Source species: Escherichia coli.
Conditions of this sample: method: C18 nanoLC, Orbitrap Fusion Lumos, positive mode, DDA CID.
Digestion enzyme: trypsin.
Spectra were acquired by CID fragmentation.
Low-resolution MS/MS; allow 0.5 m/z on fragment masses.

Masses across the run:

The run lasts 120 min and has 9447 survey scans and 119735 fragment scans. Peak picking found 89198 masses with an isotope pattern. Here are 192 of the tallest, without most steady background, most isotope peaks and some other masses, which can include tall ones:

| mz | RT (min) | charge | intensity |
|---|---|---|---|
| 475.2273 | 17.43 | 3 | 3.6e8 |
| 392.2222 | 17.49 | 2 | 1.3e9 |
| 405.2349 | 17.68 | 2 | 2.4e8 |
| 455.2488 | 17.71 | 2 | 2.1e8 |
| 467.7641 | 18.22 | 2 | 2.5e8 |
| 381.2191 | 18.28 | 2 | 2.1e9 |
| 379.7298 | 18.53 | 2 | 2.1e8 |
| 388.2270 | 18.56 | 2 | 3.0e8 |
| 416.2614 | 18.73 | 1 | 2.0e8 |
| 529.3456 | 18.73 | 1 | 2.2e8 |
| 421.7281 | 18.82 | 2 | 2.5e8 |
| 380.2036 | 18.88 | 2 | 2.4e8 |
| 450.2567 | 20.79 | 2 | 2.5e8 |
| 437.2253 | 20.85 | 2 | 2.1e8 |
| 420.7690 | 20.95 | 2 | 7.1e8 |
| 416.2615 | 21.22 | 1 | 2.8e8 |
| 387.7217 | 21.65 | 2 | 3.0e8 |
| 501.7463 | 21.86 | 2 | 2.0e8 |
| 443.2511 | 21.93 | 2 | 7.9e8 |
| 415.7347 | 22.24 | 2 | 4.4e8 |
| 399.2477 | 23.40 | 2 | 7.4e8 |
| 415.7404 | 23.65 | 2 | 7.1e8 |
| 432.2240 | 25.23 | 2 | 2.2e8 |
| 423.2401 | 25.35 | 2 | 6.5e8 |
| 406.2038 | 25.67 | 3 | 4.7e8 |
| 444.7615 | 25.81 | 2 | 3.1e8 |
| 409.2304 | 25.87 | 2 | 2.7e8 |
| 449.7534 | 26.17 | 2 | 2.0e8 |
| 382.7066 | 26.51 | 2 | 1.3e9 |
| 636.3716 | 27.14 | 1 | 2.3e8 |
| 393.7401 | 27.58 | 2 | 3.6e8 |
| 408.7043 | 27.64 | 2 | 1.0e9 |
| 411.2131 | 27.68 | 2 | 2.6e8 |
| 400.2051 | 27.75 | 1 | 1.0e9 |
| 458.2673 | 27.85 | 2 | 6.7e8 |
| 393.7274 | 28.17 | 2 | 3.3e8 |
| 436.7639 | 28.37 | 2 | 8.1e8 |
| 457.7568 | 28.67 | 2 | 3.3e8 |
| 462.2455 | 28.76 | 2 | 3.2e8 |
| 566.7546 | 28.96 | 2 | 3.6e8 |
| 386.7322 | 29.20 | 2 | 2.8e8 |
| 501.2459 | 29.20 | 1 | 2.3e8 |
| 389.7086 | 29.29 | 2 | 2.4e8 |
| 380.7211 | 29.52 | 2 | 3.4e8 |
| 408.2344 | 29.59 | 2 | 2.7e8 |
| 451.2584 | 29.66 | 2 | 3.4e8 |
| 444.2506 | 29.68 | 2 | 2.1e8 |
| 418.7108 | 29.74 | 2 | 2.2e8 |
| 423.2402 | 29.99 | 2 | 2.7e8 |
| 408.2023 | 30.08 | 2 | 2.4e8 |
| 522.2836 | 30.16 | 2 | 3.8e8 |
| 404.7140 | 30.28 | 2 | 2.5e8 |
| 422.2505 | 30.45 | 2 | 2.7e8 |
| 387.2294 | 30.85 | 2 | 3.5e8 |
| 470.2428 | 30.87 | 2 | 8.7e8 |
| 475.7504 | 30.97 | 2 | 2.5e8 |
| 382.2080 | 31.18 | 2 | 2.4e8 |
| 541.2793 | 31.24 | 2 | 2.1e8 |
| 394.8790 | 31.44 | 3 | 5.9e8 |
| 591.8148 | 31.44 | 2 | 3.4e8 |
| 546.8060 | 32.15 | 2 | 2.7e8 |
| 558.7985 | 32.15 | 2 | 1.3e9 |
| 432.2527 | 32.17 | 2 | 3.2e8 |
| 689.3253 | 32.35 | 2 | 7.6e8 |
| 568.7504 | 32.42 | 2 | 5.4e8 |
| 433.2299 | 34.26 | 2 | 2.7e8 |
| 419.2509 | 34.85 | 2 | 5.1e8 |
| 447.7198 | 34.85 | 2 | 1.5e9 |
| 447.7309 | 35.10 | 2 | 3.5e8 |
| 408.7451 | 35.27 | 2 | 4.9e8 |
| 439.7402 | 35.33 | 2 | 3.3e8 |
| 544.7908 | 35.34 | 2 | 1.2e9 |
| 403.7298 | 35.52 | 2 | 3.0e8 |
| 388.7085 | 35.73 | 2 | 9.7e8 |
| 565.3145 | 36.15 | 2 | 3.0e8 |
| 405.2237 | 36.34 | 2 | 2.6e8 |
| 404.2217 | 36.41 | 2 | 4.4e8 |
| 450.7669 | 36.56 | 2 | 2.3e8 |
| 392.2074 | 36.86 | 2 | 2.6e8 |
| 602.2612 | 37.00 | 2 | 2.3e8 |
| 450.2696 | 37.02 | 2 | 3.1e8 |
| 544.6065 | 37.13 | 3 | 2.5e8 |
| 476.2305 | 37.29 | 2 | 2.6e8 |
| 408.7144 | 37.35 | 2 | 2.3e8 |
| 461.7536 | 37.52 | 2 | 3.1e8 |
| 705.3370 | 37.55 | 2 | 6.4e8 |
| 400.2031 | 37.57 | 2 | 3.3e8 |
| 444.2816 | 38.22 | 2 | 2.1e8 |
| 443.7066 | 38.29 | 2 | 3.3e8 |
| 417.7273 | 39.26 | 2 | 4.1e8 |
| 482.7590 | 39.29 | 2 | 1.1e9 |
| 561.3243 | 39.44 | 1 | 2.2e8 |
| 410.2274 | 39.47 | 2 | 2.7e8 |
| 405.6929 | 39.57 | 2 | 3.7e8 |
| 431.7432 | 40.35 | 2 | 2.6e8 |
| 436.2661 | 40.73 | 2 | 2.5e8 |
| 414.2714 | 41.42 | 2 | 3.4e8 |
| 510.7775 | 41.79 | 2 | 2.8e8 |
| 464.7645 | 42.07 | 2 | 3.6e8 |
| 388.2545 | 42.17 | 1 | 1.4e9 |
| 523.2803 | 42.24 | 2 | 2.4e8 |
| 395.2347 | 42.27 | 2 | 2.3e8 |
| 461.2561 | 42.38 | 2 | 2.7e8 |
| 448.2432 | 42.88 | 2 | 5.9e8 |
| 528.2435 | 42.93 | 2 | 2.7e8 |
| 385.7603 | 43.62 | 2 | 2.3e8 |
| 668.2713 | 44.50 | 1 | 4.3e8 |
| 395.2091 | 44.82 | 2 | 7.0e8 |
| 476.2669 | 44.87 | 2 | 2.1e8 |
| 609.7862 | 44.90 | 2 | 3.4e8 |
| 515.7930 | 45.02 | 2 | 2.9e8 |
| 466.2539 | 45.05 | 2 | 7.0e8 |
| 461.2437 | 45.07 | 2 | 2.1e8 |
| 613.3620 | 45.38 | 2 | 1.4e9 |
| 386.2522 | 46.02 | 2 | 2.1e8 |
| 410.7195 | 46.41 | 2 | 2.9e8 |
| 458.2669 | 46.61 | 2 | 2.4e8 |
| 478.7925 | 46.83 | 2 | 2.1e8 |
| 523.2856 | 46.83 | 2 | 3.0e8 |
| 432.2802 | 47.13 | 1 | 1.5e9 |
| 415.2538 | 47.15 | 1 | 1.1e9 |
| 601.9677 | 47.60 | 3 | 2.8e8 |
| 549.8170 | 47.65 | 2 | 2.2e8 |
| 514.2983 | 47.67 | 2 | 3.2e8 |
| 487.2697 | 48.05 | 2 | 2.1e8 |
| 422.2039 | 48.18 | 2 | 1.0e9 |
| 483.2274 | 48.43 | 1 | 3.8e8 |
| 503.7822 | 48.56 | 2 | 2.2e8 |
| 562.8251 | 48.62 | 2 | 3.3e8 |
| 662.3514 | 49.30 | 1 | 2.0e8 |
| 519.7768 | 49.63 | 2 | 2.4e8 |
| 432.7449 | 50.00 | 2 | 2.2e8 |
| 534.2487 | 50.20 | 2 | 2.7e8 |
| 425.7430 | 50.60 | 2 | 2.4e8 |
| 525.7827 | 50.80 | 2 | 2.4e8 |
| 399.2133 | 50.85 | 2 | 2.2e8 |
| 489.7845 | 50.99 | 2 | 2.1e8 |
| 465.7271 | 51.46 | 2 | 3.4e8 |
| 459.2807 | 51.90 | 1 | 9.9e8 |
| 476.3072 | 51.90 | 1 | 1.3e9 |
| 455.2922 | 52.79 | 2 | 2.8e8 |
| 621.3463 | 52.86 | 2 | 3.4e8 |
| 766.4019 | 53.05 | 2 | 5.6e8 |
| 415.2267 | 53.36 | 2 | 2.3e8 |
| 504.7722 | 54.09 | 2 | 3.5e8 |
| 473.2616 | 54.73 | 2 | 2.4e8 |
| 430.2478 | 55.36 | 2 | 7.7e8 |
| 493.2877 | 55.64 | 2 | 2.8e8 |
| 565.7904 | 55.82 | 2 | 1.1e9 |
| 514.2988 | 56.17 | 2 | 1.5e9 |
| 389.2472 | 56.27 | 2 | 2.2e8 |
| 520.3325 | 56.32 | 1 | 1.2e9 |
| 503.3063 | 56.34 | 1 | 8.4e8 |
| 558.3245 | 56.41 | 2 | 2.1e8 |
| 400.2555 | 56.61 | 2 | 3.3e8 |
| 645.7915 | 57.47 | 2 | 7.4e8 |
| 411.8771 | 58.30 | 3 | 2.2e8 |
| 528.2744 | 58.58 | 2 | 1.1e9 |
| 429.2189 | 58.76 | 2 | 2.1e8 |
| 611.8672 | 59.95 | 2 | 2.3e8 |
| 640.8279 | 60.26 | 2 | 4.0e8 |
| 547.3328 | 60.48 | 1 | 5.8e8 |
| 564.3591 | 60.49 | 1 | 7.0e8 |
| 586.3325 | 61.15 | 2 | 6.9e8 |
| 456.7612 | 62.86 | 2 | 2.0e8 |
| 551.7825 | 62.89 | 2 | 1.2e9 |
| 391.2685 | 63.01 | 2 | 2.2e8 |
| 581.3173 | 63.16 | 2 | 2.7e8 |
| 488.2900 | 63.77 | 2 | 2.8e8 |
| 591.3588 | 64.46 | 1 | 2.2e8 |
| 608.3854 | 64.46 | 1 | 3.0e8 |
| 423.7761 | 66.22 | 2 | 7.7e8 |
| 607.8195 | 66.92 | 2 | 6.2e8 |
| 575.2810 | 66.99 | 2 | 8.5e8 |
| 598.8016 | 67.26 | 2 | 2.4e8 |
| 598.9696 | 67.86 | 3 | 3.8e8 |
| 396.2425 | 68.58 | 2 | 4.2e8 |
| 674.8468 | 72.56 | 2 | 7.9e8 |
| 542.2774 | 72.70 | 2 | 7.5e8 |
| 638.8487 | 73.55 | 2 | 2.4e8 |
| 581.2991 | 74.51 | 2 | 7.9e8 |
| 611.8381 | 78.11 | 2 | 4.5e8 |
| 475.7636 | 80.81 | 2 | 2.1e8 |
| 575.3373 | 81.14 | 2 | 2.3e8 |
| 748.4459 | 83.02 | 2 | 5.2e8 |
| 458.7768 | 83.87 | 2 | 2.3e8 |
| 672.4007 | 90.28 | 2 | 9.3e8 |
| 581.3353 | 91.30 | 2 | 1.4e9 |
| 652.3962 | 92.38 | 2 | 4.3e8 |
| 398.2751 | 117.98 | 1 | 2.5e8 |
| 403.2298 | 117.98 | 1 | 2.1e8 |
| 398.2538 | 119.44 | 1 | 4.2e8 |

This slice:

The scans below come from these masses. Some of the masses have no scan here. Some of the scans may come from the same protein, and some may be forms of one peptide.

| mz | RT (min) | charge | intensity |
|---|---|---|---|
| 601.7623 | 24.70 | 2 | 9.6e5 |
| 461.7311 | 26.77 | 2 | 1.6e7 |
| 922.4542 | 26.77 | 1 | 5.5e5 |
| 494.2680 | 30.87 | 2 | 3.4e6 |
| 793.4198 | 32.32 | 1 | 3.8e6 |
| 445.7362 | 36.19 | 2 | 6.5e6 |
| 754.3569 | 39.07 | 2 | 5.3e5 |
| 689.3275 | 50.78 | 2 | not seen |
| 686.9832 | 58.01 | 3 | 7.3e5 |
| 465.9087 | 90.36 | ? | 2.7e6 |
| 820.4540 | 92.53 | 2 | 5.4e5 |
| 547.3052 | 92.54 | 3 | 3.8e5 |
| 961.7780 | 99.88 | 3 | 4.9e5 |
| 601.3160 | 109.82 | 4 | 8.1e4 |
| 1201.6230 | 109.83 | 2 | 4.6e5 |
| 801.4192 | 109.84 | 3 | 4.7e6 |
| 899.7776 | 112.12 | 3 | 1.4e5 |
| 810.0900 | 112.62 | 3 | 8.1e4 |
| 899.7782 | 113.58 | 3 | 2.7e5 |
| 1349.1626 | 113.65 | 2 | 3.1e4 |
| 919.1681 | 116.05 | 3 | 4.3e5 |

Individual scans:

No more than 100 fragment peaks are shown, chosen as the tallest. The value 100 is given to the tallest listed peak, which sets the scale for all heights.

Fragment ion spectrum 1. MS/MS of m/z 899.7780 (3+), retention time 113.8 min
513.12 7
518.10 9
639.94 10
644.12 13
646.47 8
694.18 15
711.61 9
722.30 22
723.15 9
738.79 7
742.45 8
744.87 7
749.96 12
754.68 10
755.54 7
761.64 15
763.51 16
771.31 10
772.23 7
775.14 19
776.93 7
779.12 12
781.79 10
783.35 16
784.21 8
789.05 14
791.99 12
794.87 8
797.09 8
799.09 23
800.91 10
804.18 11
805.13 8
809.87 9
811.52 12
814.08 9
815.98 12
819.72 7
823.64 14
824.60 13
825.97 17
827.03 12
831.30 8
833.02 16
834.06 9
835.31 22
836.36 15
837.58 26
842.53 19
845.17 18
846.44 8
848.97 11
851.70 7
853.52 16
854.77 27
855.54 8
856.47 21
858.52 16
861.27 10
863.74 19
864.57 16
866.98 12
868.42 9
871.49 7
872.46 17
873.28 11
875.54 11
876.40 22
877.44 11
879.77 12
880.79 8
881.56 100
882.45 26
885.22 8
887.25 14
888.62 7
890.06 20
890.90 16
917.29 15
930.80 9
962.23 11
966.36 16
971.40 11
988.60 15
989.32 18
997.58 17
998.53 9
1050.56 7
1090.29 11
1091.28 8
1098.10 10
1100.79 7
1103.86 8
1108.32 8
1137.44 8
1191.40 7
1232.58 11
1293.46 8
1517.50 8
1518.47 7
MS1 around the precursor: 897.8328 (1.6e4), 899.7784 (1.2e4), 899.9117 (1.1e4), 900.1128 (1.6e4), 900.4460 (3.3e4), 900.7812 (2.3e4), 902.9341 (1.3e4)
Fragment matches: y4 at 518.10, y6 at 722.30, y7 at 835.31, y11 at 1293.46, y16++ at 854.77, y18++ at 962.23, y19++ at 997.58, b7 at 775.14, b8 at 876.40, b9 at 989.32, b15 at 1517.50, b9-H2O at 971.40, b19++ or y19-H2O++ at 988.60, b10 or b21++ at 1090.29, y6 iso1 at 723.15, y7 iso1 at 836.36, b8 iso1 at 877.44, b15 iso1 at 1518.47
Proposed peptide: AM[Dioxidation]LQDIATLTGGTVISEEIGM[Oxidation]ELEK (confidence 35%)
Protein: Chaperonin GroEL (groEL, P0A6F7), if the peptide is right

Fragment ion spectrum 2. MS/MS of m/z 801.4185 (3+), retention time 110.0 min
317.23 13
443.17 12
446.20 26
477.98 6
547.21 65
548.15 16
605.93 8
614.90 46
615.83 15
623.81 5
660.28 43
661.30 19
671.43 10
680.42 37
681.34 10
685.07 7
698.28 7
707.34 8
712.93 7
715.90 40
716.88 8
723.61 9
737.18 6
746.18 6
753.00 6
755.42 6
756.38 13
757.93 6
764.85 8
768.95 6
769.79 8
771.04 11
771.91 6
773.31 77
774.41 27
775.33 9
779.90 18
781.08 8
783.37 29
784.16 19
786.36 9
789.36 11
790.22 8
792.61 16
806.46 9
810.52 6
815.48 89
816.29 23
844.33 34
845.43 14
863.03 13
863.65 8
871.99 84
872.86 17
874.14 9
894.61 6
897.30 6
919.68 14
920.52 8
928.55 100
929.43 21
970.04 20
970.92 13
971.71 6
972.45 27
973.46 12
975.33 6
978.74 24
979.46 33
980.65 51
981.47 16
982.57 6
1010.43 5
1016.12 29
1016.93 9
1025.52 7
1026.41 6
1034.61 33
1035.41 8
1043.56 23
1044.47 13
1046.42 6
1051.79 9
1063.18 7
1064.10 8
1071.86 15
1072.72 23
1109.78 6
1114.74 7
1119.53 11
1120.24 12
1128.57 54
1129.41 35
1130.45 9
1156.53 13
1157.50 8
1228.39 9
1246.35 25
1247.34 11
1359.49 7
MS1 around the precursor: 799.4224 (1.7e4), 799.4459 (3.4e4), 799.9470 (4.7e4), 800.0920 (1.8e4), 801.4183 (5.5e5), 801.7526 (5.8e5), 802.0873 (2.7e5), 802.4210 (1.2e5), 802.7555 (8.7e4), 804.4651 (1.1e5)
Fragment matches: y3 at 317.23, y4 at 446.20, y5 at 547.21, y6 at 660.28, y7 at 773.31, y8 at 844.33, y9 at 972.45, y11 at 1156.53, y15++ at 764.85, y18++ at 894.61, y20++ at 980.65, y21++ at 1016.12, y22++ at 1051.79, b5 at 443.17, b10 at 874.14, b11 at 975.33, b12 at 1046.42, b14 at 1246.35, b14++ at 623.81, b15 at 1359.49, b15++ at 680.42, b16++ at 715.90, b17++ at 779.90, b19++ at 871.99, b20++ at 928.55, b21++ at 979.46, b23++ at 1071.86, b24++ at 1128.57, y10-H2O at 1025.52, b15-H2O++ at 671.43, b19-H2O++ at 863.03, b21-H2O++ at 970.04, b22-H2O++ at 1034.61, b14-H2O++ or b7 at 614.90, b18-H2O++ or y16-H2O++ at 806.46, y16++ or b18++ at 815.48, y10 or b22++ at 1043.56, y5 iso1 at 548.15, y6 iso1 at 661.30, y7 iso1 at 774.41, y8 iso1 at 845.43, y9 iso1 at 973.46, y11 iso1 at 1157.50, b14 iso1 at 1247.34
Proposed peptide: ANDAAGDGTTTATVLAQAIITEGLK (confidence 99%)
Protein: Chaperonin GroEL (groEL, P0A6F7)

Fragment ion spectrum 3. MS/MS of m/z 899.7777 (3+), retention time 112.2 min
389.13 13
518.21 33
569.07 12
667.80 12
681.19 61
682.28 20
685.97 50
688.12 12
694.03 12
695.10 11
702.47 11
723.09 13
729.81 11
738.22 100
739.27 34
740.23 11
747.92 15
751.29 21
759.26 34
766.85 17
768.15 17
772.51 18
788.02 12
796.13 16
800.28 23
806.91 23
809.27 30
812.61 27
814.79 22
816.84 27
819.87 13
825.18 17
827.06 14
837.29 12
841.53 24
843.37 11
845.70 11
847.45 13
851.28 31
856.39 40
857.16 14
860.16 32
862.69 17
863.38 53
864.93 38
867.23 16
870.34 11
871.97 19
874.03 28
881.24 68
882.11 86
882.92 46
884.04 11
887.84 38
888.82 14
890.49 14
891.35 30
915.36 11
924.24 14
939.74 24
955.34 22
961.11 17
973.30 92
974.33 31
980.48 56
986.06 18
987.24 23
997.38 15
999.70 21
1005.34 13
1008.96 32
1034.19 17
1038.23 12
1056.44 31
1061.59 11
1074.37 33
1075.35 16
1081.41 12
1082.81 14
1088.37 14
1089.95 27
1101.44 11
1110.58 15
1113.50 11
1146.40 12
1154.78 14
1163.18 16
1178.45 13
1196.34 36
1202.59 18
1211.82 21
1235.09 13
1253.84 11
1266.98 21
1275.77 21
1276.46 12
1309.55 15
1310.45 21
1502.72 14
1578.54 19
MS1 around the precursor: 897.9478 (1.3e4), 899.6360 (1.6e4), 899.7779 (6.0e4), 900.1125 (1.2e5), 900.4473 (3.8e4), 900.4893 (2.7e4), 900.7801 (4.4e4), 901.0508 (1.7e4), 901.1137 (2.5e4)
Fragment matches: y3 at 389.13, y4 at 518.21, y5 at 681.19, y6 at 738.22, y7 at 851.28, y10 at 1196.34, y11 at 1309.55, y15++ at 812.61, y16++ at 863.38, y19++ at 1005.34, b6 at 688.12, b7 at 759.26, b8 at 860.16, b9 at 973.30, b10 at 1074.37, b15++ at 751.29, b20++ at 1008.96, b24++ at 1276.46, b9-H2O at 955.34, b10-H2O at 1056.44, b14-H2O++ at 685.97, b21-H2O++ at 1081.41, b23-H2O++ at 1202.59, b19++ or y8 at 980.48, y5 iso1 at 682.28, y6 iso1 at 739.27, b9 iso1 at 974.33, b10 iso1 at 1075.35
Proposed peptide: AM[Oxidation]LQDIATLTGGTVISEEIGM[Dioxidation]ELEK (confidence 90%)
Protein: Chaperonin GroEL (groEL, P0A6F7)

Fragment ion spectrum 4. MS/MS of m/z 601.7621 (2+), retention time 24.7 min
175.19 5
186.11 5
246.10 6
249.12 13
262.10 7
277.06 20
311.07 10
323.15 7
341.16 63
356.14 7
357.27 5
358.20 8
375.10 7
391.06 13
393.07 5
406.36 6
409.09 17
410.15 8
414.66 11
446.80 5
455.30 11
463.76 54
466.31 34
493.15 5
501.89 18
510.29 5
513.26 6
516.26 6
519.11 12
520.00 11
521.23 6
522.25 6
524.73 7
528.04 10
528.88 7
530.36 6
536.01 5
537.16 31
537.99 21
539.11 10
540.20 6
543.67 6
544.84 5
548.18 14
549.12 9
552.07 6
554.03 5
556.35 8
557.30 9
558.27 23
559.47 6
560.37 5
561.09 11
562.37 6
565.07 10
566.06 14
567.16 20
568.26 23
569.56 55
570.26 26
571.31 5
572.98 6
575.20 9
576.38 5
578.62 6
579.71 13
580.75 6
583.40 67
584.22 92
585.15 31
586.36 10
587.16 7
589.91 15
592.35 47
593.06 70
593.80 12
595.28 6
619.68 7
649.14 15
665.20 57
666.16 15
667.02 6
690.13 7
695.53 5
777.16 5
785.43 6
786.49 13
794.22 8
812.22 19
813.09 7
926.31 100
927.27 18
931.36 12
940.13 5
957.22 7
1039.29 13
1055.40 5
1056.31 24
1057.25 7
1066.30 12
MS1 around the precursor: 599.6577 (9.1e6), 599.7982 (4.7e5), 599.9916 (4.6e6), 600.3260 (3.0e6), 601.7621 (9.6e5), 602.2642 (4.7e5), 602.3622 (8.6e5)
Fragment matches: y2 at 246.10, y3 at 409.09, y4 at 537.16, y6 at 665.20, y7 at 812.22, y8 at 926.31, y8++ at 463.76, y9 at 1055.40, y9++ at 528.04, b2 at 277.06, b3 at 391.06, b7 at 794.22, b8 at 957.22, b9 at 1056.31, y4-H2O at 519.11, b6-NH3 at 649.14, b7-NH3 at 777.16, b8-NH3 at 940.13, b9-NH3 at 1039.29, a2 at 249.12, a5 at 567.16, precursor-H2O++ at 593.06, y7 iso1 at 813.09, y8 iso1 at 927.27, b9 iso1 at 1057.25
Proposed peptide: FENM[Oxidation]GAQM[Dioxidation]VK (confidence 90%)
Protein: Chaperonin GroEL (groEL, P0A6F7)

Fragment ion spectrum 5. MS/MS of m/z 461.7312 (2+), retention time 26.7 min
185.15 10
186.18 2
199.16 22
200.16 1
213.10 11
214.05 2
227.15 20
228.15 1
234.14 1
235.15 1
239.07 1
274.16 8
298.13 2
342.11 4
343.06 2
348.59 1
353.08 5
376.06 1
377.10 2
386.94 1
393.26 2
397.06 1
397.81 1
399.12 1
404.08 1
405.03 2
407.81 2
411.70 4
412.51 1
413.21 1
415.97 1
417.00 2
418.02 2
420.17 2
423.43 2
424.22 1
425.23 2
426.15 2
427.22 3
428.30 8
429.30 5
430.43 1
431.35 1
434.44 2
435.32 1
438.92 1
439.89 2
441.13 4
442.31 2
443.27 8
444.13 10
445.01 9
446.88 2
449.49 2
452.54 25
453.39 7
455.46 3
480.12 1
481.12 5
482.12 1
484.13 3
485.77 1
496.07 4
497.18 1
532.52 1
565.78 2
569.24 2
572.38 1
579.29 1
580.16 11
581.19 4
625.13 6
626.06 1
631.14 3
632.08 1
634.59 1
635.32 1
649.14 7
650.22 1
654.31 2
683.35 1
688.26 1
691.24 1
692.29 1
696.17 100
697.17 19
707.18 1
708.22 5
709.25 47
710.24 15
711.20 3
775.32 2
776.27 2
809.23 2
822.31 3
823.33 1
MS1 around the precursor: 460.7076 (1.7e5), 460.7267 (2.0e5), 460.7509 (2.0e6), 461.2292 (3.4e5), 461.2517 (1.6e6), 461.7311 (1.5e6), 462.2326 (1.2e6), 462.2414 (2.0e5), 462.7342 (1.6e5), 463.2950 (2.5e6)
Fragment matches: y3 at 425.23, y4 at 496.07, y5 at 625.13, y6 at 696.17, y7 at 809.23, b2 at 227.15, b4 at 427.22, a2 at 199.16, precursor-H2O++ at 452.54, y4 iso1 at 497.18, y5 iso1 at 626.06, y6 iso1 at 697.17
Proposed peptide: LIAEAM[Dioxidation]DK (confidence 90%)
Protein: Chaperonin GroEL (groEL, P0A6F7)

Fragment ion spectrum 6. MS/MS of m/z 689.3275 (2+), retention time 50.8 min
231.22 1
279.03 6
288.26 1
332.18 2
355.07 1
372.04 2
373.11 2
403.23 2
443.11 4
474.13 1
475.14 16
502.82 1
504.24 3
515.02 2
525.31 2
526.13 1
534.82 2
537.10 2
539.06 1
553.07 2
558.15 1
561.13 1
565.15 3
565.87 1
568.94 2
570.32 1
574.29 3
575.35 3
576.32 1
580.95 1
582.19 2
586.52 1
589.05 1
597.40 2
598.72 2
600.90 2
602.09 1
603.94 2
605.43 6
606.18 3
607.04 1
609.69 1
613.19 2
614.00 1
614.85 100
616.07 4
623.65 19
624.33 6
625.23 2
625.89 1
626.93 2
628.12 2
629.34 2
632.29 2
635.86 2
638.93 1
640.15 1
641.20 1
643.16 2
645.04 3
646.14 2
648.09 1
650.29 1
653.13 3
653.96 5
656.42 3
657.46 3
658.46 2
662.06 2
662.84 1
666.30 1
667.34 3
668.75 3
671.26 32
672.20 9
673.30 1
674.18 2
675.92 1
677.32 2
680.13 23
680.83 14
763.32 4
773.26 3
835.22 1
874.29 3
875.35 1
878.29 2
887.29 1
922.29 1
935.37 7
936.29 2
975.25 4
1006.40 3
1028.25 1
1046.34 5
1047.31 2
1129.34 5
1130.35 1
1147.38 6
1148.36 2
Compared with scan 2, this peptide measures about 1024.59 Da lighter. Shared peaks include that scan's b5, b10, b11 and b12.
Fragment matches: y5 at 504.24, y8 at 763.32, y10 at 935.37, y11 at 1006.40, b5 at 443.11, b8 at 672.20, b9 at 773.26, b10 at 874.29, b11 at 975.25, b12 at 1046.34, b13 at 1147.38, b13-H2O at 1129.34, precursor-H2O++ at 680.13, b8 iso1 at 673.30, b10 iso1 at 875.35, y10 iso1 at 936.29, b12 iso1 at 1047.31, b13 iso1 at 1148.36
Proposed peptide: ANDAAGDGTTTATVL (confidence 99%)
Protein: Chaperonin GroEL (groEL, P0A6F7)

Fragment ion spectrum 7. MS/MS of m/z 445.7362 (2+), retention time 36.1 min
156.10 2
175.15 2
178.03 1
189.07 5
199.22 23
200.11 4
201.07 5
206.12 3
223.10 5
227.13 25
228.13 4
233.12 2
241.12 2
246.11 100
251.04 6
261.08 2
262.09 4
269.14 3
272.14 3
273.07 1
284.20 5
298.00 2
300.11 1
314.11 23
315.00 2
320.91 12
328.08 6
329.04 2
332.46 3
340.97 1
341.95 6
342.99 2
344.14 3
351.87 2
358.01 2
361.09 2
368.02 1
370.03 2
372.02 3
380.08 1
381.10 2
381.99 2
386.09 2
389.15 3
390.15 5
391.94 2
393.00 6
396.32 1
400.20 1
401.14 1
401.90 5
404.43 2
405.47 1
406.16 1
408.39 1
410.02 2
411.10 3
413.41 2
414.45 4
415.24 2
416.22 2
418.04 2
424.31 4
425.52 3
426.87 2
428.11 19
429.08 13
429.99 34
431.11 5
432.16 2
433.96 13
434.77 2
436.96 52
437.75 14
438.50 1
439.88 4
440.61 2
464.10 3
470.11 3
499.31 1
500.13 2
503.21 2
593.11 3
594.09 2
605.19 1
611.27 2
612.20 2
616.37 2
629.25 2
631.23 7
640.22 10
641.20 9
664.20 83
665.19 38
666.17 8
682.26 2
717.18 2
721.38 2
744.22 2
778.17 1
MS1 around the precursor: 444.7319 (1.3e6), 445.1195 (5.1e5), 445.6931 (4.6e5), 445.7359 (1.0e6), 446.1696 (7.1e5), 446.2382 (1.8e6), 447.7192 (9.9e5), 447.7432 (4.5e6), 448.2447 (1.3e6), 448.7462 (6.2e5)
Compared with scan 5, this peptide measures about 31.99 Da lighter. Shared peaks include that scan's b2. Moved by the same mass: that scan's y3 to 393.00, y4 to 464.10, y5 to 593.11, y6 to 664.20.
Fragment matches: y2 at 262.09, y3 at 393.00, y4 at 464.10, y5 at 593.11, y6 at 664.20, b2 at 227.13, a2 at 199.22, precursor-H2O++ at 436.96, y6 iso1 at 665.19
Proposed peptide: LIAEAMDK (confidence 98%)
Protein: Chaperonin GroEL (groEL, P0A6F7)

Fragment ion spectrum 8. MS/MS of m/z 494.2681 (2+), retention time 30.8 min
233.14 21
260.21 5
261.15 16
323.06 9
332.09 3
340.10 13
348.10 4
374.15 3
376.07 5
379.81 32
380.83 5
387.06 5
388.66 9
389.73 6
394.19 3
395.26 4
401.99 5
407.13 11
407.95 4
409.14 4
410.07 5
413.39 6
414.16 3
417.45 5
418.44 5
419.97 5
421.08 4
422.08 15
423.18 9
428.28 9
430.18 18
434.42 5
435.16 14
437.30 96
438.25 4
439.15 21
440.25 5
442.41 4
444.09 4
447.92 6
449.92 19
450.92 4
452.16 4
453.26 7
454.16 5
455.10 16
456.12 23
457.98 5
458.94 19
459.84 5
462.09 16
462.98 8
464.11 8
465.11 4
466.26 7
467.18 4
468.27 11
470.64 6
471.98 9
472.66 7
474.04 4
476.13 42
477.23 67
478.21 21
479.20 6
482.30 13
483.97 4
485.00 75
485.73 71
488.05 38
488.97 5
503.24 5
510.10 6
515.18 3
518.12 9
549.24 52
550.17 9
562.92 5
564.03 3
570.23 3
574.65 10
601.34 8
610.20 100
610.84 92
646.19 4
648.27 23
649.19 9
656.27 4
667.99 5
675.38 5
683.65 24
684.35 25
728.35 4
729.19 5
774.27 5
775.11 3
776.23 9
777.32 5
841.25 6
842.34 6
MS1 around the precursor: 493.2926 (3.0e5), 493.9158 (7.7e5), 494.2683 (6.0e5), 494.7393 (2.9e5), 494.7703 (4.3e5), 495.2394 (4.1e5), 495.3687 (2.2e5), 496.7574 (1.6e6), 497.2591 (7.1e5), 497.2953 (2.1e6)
Fragment matches: y2 at 260.21, y3 at 407.13, y5 at 549.24, y6 at 648.27, y7 at 776.23, y7++ at 388.66, y8++ at 437.30, b3 at 340.10, b4 at 439.15, b7 at 728.35, b3-NH3 at 323.06, b4-NH3 at 422.08, precursor-H2O++ at 485.00, y3 iso1 at 407.95, b4 iso1 at 440.25, y5 iso1 at 550.17, y6 iso1 at 649.19, y7 iso1 at 777.32
Proposed peptide: NPQVAAM[Oxidation]LK (confidence 99%)
Protein: HTH-type transcriptional regulator UidR (uidR, P0ACT8)

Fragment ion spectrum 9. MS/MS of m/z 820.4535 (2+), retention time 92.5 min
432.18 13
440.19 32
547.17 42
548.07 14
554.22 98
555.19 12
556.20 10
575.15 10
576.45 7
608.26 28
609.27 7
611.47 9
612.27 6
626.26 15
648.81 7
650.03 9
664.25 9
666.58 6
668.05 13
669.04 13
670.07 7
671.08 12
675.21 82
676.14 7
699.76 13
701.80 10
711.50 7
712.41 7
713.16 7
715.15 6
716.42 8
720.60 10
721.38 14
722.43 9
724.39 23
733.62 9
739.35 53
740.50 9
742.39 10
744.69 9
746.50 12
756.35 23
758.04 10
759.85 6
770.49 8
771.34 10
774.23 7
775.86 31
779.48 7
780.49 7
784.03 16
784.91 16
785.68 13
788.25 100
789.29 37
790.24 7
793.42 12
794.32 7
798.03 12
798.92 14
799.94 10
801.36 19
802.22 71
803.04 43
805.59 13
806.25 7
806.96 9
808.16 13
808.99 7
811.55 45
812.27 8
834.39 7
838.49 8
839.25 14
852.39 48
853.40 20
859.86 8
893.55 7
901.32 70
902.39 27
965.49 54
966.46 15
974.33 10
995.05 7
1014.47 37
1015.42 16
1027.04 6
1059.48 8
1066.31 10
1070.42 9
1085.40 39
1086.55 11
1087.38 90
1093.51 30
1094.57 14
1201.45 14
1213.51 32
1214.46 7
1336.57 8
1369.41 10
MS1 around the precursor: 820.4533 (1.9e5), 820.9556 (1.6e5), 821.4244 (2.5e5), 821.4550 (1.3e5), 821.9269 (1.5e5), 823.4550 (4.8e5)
Fragment matches: y3 at 432.18, y4 at 547.17, y5 at 675.21, y6 at 788.25, y7 at 901.32, y8 at 1014.47, y9 at 1085.40, y10 at 1213.51, b5 at 555.19, b6 at 626.26, b7 at 739.35, b8 at 852.39, b9 at 965.49, b10 at 1093.51, b12 at 1336.57, b6-H2O at 608.26, b7-H2O at 721.38, b8-H2O at 834.39, precursor-H2O++ at 811.55, y4 iso1 at 548.07, y5 iso1 at 676.14, b7 iso1 at 740.50, y6 iso1 at 789.29, b8 iso1 at 853.40, y7 iso1 at 902.39, b9 iso1 at 966.46, y8 iso1 at 1015.42, y9 iso1 at 1086.55, b10 iso1 at 1094.57, y10 iso1 at 1214.46
Proposed peptide: EALIQAIILQDQER (confidence 99%)
Protein: HTH-type transcriptional regulator UidR (uidR, P0ACT8)

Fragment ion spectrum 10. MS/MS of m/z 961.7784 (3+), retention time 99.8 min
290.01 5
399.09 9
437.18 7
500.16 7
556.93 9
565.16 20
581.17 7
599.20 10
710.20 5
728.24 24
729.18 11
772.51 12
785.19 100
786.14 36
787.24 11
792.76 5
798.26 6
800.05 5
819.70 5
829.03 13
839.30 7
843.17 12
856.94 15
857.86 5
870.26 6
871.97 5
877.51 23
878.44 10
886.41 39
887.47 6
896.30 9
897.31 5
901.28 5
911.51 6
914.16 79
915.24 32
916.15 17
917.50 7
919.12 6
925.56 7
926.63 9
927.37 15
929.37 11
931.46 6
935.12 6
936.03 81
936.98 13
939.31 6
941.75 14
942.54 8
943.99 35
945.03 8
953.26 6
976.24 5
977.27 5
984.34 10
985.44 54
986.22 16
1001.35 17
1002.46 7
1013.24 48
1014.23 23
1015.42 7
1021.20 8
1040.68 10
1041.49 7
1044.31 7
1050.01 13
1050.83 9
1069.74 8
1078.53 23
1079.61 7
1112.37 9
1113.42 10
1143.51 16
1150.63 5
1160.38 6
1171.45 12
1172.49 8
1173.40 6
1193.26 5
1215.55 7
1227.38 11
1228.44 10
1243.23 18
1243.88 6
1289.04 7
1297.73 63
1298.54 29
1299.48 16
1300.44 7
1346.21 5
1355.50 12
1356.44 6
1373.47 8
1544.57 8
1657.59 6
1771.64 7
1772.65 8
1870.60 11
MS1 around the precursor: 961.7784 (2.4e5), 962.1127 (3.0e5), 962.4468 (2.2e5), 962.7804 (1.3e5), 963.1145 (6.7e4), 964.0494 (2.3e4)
Fragment matches: y2 at 290.01, y3 at 437.18, y4 at 565.16, y6 at 785.19, y7 at 914.16, y8 at 1013.24, y9 at 1112.37, y9++ at 556.93, y10 at 1227.38, y13++ at 792.76, y14++ at 856.94, y16++ at 941.75, y18++ at 1021.20, y22++ at 1243.23, b4 at 399.09, b5 at 500.16, b6 at 599.20, b8 at 843.17, b10 at 1001.35, b12 at 1171.45, b15++ at 772.51, b16++ at 829.03, b17 at 1771.64, b17++ at 886.41, b18++ at 936.03, b19++ at 985.44, b20++ at 1050.01, b24++ at 1297.73, b25++ at 1355.50, y7-H2O at 896.30, b6-H2O at 581.17, b17-H2O++ at 877.51, b7 or y5 at 728.24, b18-H2O++ or b18-NH3++ at 927.37, b10-NH3 or y17-NH3++ at 984.34, y19++ or b21++ at 1078.53, y6 iso1 at 786.14, y7 iso1 at 915.24, b10 iso1 at 1002.46, y8 iso1 at 1014.23, b12 iso1 at 1172.49, y10 iso1 at 1228.44, b17 iso1 at 1772.65
Proposed peptide: EGVITVEDGTGLQDELDVVEGM[Dioxidation]QFDR (confidence 90%)
Protein: Chaperonin GroEL (groEL, P0A6F7)

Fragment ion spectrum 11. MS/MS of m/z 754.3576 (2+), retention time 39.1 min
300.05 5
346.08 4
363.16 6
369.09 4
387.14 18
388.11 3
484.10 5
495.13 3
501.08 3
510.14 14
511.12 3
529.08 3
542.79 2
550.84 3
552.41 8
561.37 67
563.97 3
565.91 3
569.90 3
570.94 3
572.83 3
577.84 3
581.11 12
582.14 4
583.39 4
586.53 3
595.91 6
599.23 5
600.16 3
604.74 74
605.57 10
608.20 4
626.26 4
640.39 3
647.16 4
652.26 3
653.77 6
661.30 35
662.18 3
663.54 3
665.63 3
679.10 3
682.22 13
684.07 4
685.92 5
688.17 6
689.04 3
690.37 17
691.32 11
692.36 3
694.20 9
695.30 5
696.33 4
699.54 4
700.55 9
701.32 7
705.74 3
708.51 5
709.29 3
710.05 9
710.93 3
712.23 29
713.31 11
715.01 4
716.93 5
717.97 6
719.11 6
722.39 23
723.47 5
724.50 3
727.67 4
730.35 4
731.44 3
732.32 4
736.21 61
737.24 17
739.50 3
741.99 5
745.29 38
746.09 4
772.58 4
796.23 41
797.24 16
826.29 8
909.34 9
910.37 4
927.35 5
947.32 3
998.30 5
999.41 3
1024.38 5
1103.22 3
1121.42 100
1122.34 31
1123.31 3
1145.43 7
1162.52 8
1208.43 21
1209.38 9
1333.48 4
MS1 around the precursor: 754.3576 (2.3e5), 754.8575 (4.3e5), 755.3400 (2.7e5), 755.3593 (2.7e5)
Fragment matches: y3 at 363.16, y4 at 510.14, y6 at 682.22, y7 at 796.23, y8 at 909.34, y9 at 1024.38, y10 at 1121.42, y10++ at 561.37, y11 at 1208.43, y11++ at 604.74, y12++ at 661.30, b3 at 300.05, b4 at 387.14, b5 at 484.10, b6 at 599.23, b7 at 712.23, b8 at 826.29, b9 at 927.35, b10 at 998.30, b11 at 1145.43, b13 at 1333.48, y3-NH3 at 346.08, b4-H2O at 369.09, b7-H2O at 694.20, b6-H2O or y5 at 581.11, precursor-H2O++ at 745.29, b4 iso1 at 388.11, y4 iso1 at 511.12, b7 iso1 at 713.31, y7 iso1 at 797.24, b10 iso1 at 999.41, y10 iso1 at 1122.34, y11 iso1 at 1209.38
Proposed peptide: GEISPDINTAM[Oxidation]TSR (confidence 99%)
Protein: HTH-type transcriptional regulator UidR (uidR, P0ACT8)

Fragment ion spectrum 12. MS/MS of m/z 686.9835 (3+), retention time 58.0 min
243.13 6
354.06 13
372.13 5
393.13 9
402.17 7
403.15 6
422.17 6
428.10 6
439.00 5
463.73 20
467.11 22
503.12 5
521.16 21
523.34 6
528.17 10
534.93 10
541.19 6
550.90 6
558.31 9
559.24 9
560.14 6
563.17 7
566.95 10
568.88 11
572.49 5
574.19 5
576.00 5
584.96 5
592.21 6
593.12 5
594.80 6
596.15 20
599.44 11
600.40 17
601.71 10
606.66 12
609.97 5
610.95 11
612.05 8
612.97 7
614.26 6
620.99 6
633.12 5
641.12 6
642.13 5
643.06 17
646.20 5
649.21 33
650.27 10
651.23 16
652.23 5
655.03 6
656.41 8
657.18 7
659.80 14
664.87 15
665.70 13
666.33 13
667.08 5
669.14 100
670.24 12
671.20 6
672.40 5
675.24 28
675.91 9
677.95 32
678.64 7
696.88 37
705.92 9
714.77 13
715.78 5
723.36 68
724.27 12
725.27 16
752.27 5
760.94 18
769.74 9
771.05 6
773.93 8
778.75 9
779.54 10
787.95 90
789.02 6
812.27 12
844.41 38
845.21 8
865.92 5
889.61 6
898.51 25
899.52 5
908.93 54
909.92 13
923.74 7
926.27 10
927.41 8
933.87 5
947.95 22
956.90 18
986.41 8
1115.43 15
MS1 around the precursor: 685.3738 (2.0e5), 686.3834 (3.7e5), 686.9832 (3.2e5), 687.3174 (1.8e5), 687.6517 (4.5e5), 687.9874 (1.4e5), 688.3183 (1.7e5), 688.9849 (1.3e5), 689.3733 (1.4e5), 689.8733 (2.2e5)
Compared with scan 4, this peptide measures about 856.42 Da heavier. Shared peaks include scan 4's y7, y8, y8++ and y9++.
Fragment matches: y3 at 393.13, y4 at 521.16, y5 at 592.21, y6 at 649.21, y7 at 812.27, y8 at 926.27, y8++ at 463.73, y9++ at 528.17, y10++ at 601.71, y12++ at 723.36, y13++ at 787.95, y14++ at 844.41, y15++ at 908.93, b2 at 243.13, b3 at 372.13, b5 at 614.26, b11++ at 705.92, b13++ at 769.74, b11-H2O++ at 696.88, b13-H2O++ at 760.94, b15-H2O++ at 898.51, b16-H2O++ at 947.95, y6 iso1 at 650.27
Proposed peptide: EIELEDKFENM[Dioxidation]GAQM[Oxidation]VK (confidence 90%)
Protein: Chaperonin GroEL (groEL, P0A6F7)

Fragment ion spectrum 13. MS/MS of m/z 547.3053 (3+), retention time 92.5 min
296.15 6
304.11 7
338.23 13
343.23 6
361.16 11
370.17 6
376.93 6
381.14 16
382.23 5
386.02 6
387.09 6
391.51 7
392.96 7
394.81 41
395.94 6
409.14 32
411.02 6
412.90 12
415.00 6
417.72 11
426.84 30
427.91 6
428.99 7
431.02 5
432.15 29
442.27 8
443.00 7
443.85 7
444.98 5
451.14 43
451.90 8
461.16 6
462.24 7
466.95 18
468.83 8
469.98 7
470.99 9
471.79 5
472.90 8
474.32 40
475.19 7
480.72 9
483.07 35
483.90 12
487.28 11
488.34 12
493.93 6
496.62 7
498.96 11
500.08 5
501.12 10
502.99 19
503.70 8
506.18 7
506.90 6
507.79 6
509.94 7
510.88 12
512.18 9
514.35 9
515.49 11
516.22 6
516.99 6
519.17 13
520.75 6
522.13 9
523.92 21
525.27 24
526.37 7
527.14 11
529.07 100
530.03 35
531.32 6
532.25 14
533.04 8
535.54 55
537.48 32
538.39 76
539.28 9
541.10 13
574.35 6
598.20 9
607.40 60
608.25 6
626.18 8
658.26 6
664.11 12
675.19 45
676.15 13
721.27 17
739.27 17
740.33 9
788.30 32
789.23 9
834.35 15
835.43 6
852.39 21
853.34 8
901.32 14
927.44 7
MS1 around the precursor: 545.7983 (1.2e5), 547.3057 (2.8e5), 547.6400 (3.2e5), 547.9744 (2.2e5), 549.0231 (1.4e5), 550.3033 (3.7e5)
Same neutral mass as scan 9, in a different charge state and at about the same time. Recurring here: that scan's b6, b7, b8, y3, y5, y6 and y7.
Fragment matches: y2 at 304.11, y3 at 432.15, y5 at 675.19, y5++ at 338.23, y6 at 788.30, y6++ at 394.81, y7 at 901.32, y7++ at 451.14, y10++ at 607.40, y11++ at 664.11, b6 at 626.18, b7 at 739.27, b8 at 852.39, b8++ at 426.84, b9++ at 483.07, b4-H2O at 409.14, b7-H2O++ at 361.16, b9-H2O++ at 474.32, b10-H2O++ at 538.39, y5 iso1 at 676.15, b7 iso1 at 740.33, y6 iso1 at 789.23, b8 iso1 at 853.34
Proposed peptide: EALIQAIILQDQER (confidence 99%)
Protein: HTH-type transcriptional regulator UidR (uidR, P0ACT8)

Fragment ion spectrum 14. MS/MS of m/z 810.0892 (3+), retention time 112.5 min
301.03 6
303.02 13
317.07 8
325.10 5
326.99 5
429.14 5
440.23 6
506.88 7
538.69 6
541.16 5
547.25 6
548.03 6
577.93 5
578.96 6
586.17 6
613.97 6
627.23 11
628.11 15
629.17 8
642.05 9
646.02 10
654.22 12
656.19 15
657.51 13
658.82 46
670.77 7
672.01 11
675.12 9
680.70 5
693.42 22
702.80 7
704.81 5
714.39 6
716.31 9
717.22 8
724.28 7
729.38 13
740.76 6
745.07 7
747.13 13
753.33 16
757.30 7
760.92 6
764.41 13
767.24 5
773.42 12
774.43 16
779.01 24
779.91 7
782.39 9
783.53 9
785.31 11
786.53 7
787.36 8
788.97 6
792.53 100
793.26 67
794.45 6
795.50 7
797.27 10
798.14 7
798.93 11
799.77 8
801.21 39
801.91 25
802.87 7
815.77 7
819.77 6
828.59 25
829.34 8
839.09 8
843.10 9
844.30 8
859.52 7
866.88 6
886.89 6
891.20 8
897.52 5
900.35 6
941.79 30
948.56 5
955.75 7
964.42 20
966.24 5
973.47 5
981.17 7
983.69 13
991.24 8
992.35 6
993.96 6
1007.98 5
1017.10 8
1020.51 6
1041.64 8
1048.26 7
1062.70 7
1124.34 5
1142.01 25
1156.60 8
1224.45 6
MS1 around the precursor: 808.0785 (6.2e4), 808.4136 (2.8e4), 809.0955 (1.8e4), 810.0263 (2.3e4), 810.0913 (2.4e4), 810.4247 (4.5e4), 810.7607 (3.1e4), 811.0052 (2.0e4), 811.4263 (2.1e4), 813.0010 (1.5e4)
Fragment matches: none
Proposed peptide: unidentified

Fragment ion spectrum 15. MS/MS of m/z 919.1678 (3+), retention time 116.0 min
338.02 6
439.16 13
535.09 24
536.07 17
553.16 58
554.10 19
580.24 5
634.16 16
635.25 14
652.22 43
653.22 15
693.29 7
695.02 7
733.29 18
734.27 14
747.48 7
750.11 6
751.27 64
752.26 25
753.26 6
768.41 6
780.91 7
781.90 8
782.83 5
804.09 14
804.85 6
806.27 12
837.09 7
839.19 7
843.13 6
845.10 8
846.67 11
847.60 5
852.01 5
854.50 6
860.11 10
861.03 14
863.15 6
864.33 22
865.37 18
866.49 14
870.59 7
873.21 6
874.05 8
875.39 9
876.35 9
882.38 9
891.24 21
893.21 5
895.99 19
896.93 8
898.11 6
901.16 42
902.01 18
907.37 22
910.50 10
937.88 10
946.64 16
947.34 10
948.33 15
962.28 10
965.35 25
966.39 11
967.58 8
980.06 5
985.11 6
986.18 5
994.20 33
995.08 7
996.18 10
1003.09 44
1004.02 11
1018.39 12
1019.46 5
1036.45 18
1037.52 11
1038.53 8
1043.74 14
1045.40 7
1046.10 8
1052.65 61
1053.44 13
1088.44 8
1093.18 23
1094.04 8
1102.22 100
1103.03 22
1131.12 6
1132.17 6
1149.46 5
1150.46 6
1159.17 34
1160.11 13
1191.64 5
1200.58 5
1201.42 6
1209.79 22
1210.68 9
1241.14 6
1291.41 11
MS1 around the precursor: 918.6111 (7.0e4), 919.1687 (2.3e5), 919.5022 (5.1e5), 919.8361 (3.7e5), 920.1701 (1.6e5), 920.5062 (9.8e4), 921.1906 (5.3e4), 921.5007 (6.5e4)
Fragment matches: y2 at 338.02, y4 at 553.16, y5 at 652.22, y6 at 751.27, y7 at 864.33, y8 at 965.35, y9 at 1036.45, y10 at 1149.46, y16++ at 875.39, y20++ at 1088.44, b6 at 580.24, b7 at 693.29, b16++ at 804.09, b18++ at 895.99, b19++ at 946.64, b20++ at 1003.09, b21++ at 1052.65, b22++ at 1102.22, b23++ at 1159.17, b24++ at 1209.79, b25++ at 1291.41, y4-H2O at 535.09, y5-H2O at 634.16, y6-H2O at 733.29, b20-H2O++ at 994.20, b21-H2O++ at 1043.74, b22-H2O++ at 1093.18, y3 or b9++ at 439.16, y4 iso1 at 554.10, y5 iso1 at 653.22, y6 iso1 at 752.26, y8 iso1 at 966.39, y9 iso1 at 1037.52
Proposed peptide: AGKPLLIIAEDVEGEALATLVVNTM[Dioxidation]R (confidence 85%)
Protein: Chaperonin GroEL (groEL, P0A6F7)

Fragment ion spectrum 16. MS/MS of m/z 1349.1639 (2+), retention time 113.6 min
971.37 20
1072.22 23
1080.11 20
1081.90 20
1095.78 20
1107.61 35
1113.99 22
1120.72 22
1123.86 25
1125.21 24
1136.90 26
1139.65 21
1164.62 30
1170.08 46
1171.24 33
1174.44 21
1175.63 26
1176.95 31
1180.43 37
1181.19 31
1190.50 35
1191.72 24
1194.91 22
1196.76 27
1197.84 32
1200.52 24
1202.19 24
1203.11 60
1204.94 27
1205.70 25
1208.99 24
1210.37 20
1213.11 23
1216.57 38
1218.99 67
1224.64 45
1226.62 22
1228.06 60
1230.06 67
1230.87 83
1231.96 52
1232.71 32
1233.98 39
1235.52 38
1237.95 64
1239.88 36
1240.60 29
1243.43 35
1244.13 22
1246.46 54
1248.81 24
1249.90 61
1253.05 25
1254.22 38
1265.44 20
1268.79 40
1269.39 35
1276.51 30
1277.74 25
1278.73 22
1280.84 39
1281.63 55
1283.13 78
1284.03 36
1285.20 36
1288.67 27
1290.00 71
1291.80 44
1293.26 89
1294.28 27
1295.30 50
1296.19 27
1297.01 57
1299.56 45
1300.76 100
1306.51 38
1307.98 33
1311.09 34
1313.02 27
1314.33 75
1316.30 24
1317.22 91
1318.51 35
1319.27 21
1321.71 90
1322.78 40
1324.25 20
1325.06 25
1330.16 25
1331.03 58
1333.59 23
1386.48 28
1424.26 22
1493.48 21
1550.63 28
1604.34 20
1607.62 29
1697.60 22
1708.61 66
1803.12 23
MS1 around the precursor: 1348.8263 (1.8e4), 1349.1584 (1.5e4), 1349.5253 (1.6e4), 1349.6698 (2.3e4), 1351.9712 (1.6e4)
Fragment matches: y10 at 1180.43, y14 at 1550.63, y15 at 1607.62, y16 at 1708.61, y22++ at 1175.63, b9-H2O at 971.37, b13-NH3 at 1288.67
Proposed peptide: AM[Dioxidation]LQDIATLTGGTVISEEIGM[Oxidation]ELEK (confidence 35%)
Protein: Chaperonin GroEL (groEL, P0A6F7), if the peptide is right

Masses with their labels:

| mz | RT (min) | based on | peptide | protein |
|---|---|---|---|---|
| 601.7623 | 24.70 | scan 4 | FENM[Oxidation]GAQM[Dioxidation]VK | groEL |
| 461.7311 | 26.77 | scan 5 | LIAEAM[Dioxidation]DK | groEL |
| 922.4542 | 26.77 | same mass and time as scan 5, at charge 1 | LIAEAM[Dioxidation]DK | groEL |
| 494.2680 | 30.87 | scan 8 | NPQVAAM[Oxidation]LK | uidR |
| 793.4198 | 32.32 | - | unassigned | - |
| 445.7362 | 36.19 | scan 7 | LIAEAMDK | groEL |
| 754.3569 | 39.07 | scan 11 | GEISPDINTAM[Oxidation]TSR | uidR |
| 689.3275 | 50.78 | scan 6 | ANDAAGDGTTTATVL | groEL |
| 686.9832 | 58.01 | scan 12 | EIELEDKFENM[Dioxidation]GAQM[Oxidation]VK | groEL |
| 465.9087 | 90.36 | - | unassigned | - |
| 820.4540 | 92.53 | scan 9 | EALIQAIILQDQER | uidR |
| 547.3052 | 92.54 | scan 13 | EALIQAIILQDQER | uidR |
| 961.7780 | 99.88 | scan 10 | EGVITVEDGTGLQDELDVVEGM[Dioxidation]QFDR | groEL |
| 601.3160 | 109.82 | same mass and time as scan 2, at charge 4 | ANDAAGDGTTTATVLAQAIITEGLK | groEL |
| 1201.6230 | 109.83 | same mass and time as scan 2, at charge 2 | ANDAAGDGTTTATVLAQAIITEGLK | groEL |
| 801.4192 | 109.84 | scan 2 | ANDAAGDGTTTATVLAQAIITEGLK | groEL |
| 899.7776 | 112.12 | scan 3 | AM[Oxidation]LQDIATLTGGTVISEEIGM[Dioxidation]ELEK | groEL |
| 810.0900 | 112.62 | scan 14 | unassigned | - |
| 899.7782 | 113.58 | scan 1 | AM[Dioxidation]LQDIATLTGGTVISEEIGM[Oxidation]ELEK (only a guess) | groEL, if the peptide is right |
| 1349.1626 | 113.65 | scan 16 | AM[Dioxidation]LQDIATLTGGTVISEEIGM[Oxidation]ELEK (only a guess) | groEL, if the peptide is right |
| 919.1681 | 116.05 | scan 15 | AGKPLLIIAEDVEGEALATLVVNTM[Dioxidation]R | groEL |

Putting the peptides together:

- Scans 2, 3, 4, 5, 6, 7, 10, 12 and 15: 8 peptides of Chaperonin GroEL (groEL, P0A6F7). These scans cover residues 59-75, 81-105, 161-168, 172-197, 243-268 and 287-311 of its 548 residues. Scans 1 and 16 may belong here too.
- Scans 8, 9, 11 and 13: 3 peptides of HTH-type transcriptional regulator UidR (uidR, P0ACT8). These scans cover residues 56-69, 115-123 and 144-157 of its 196 residues.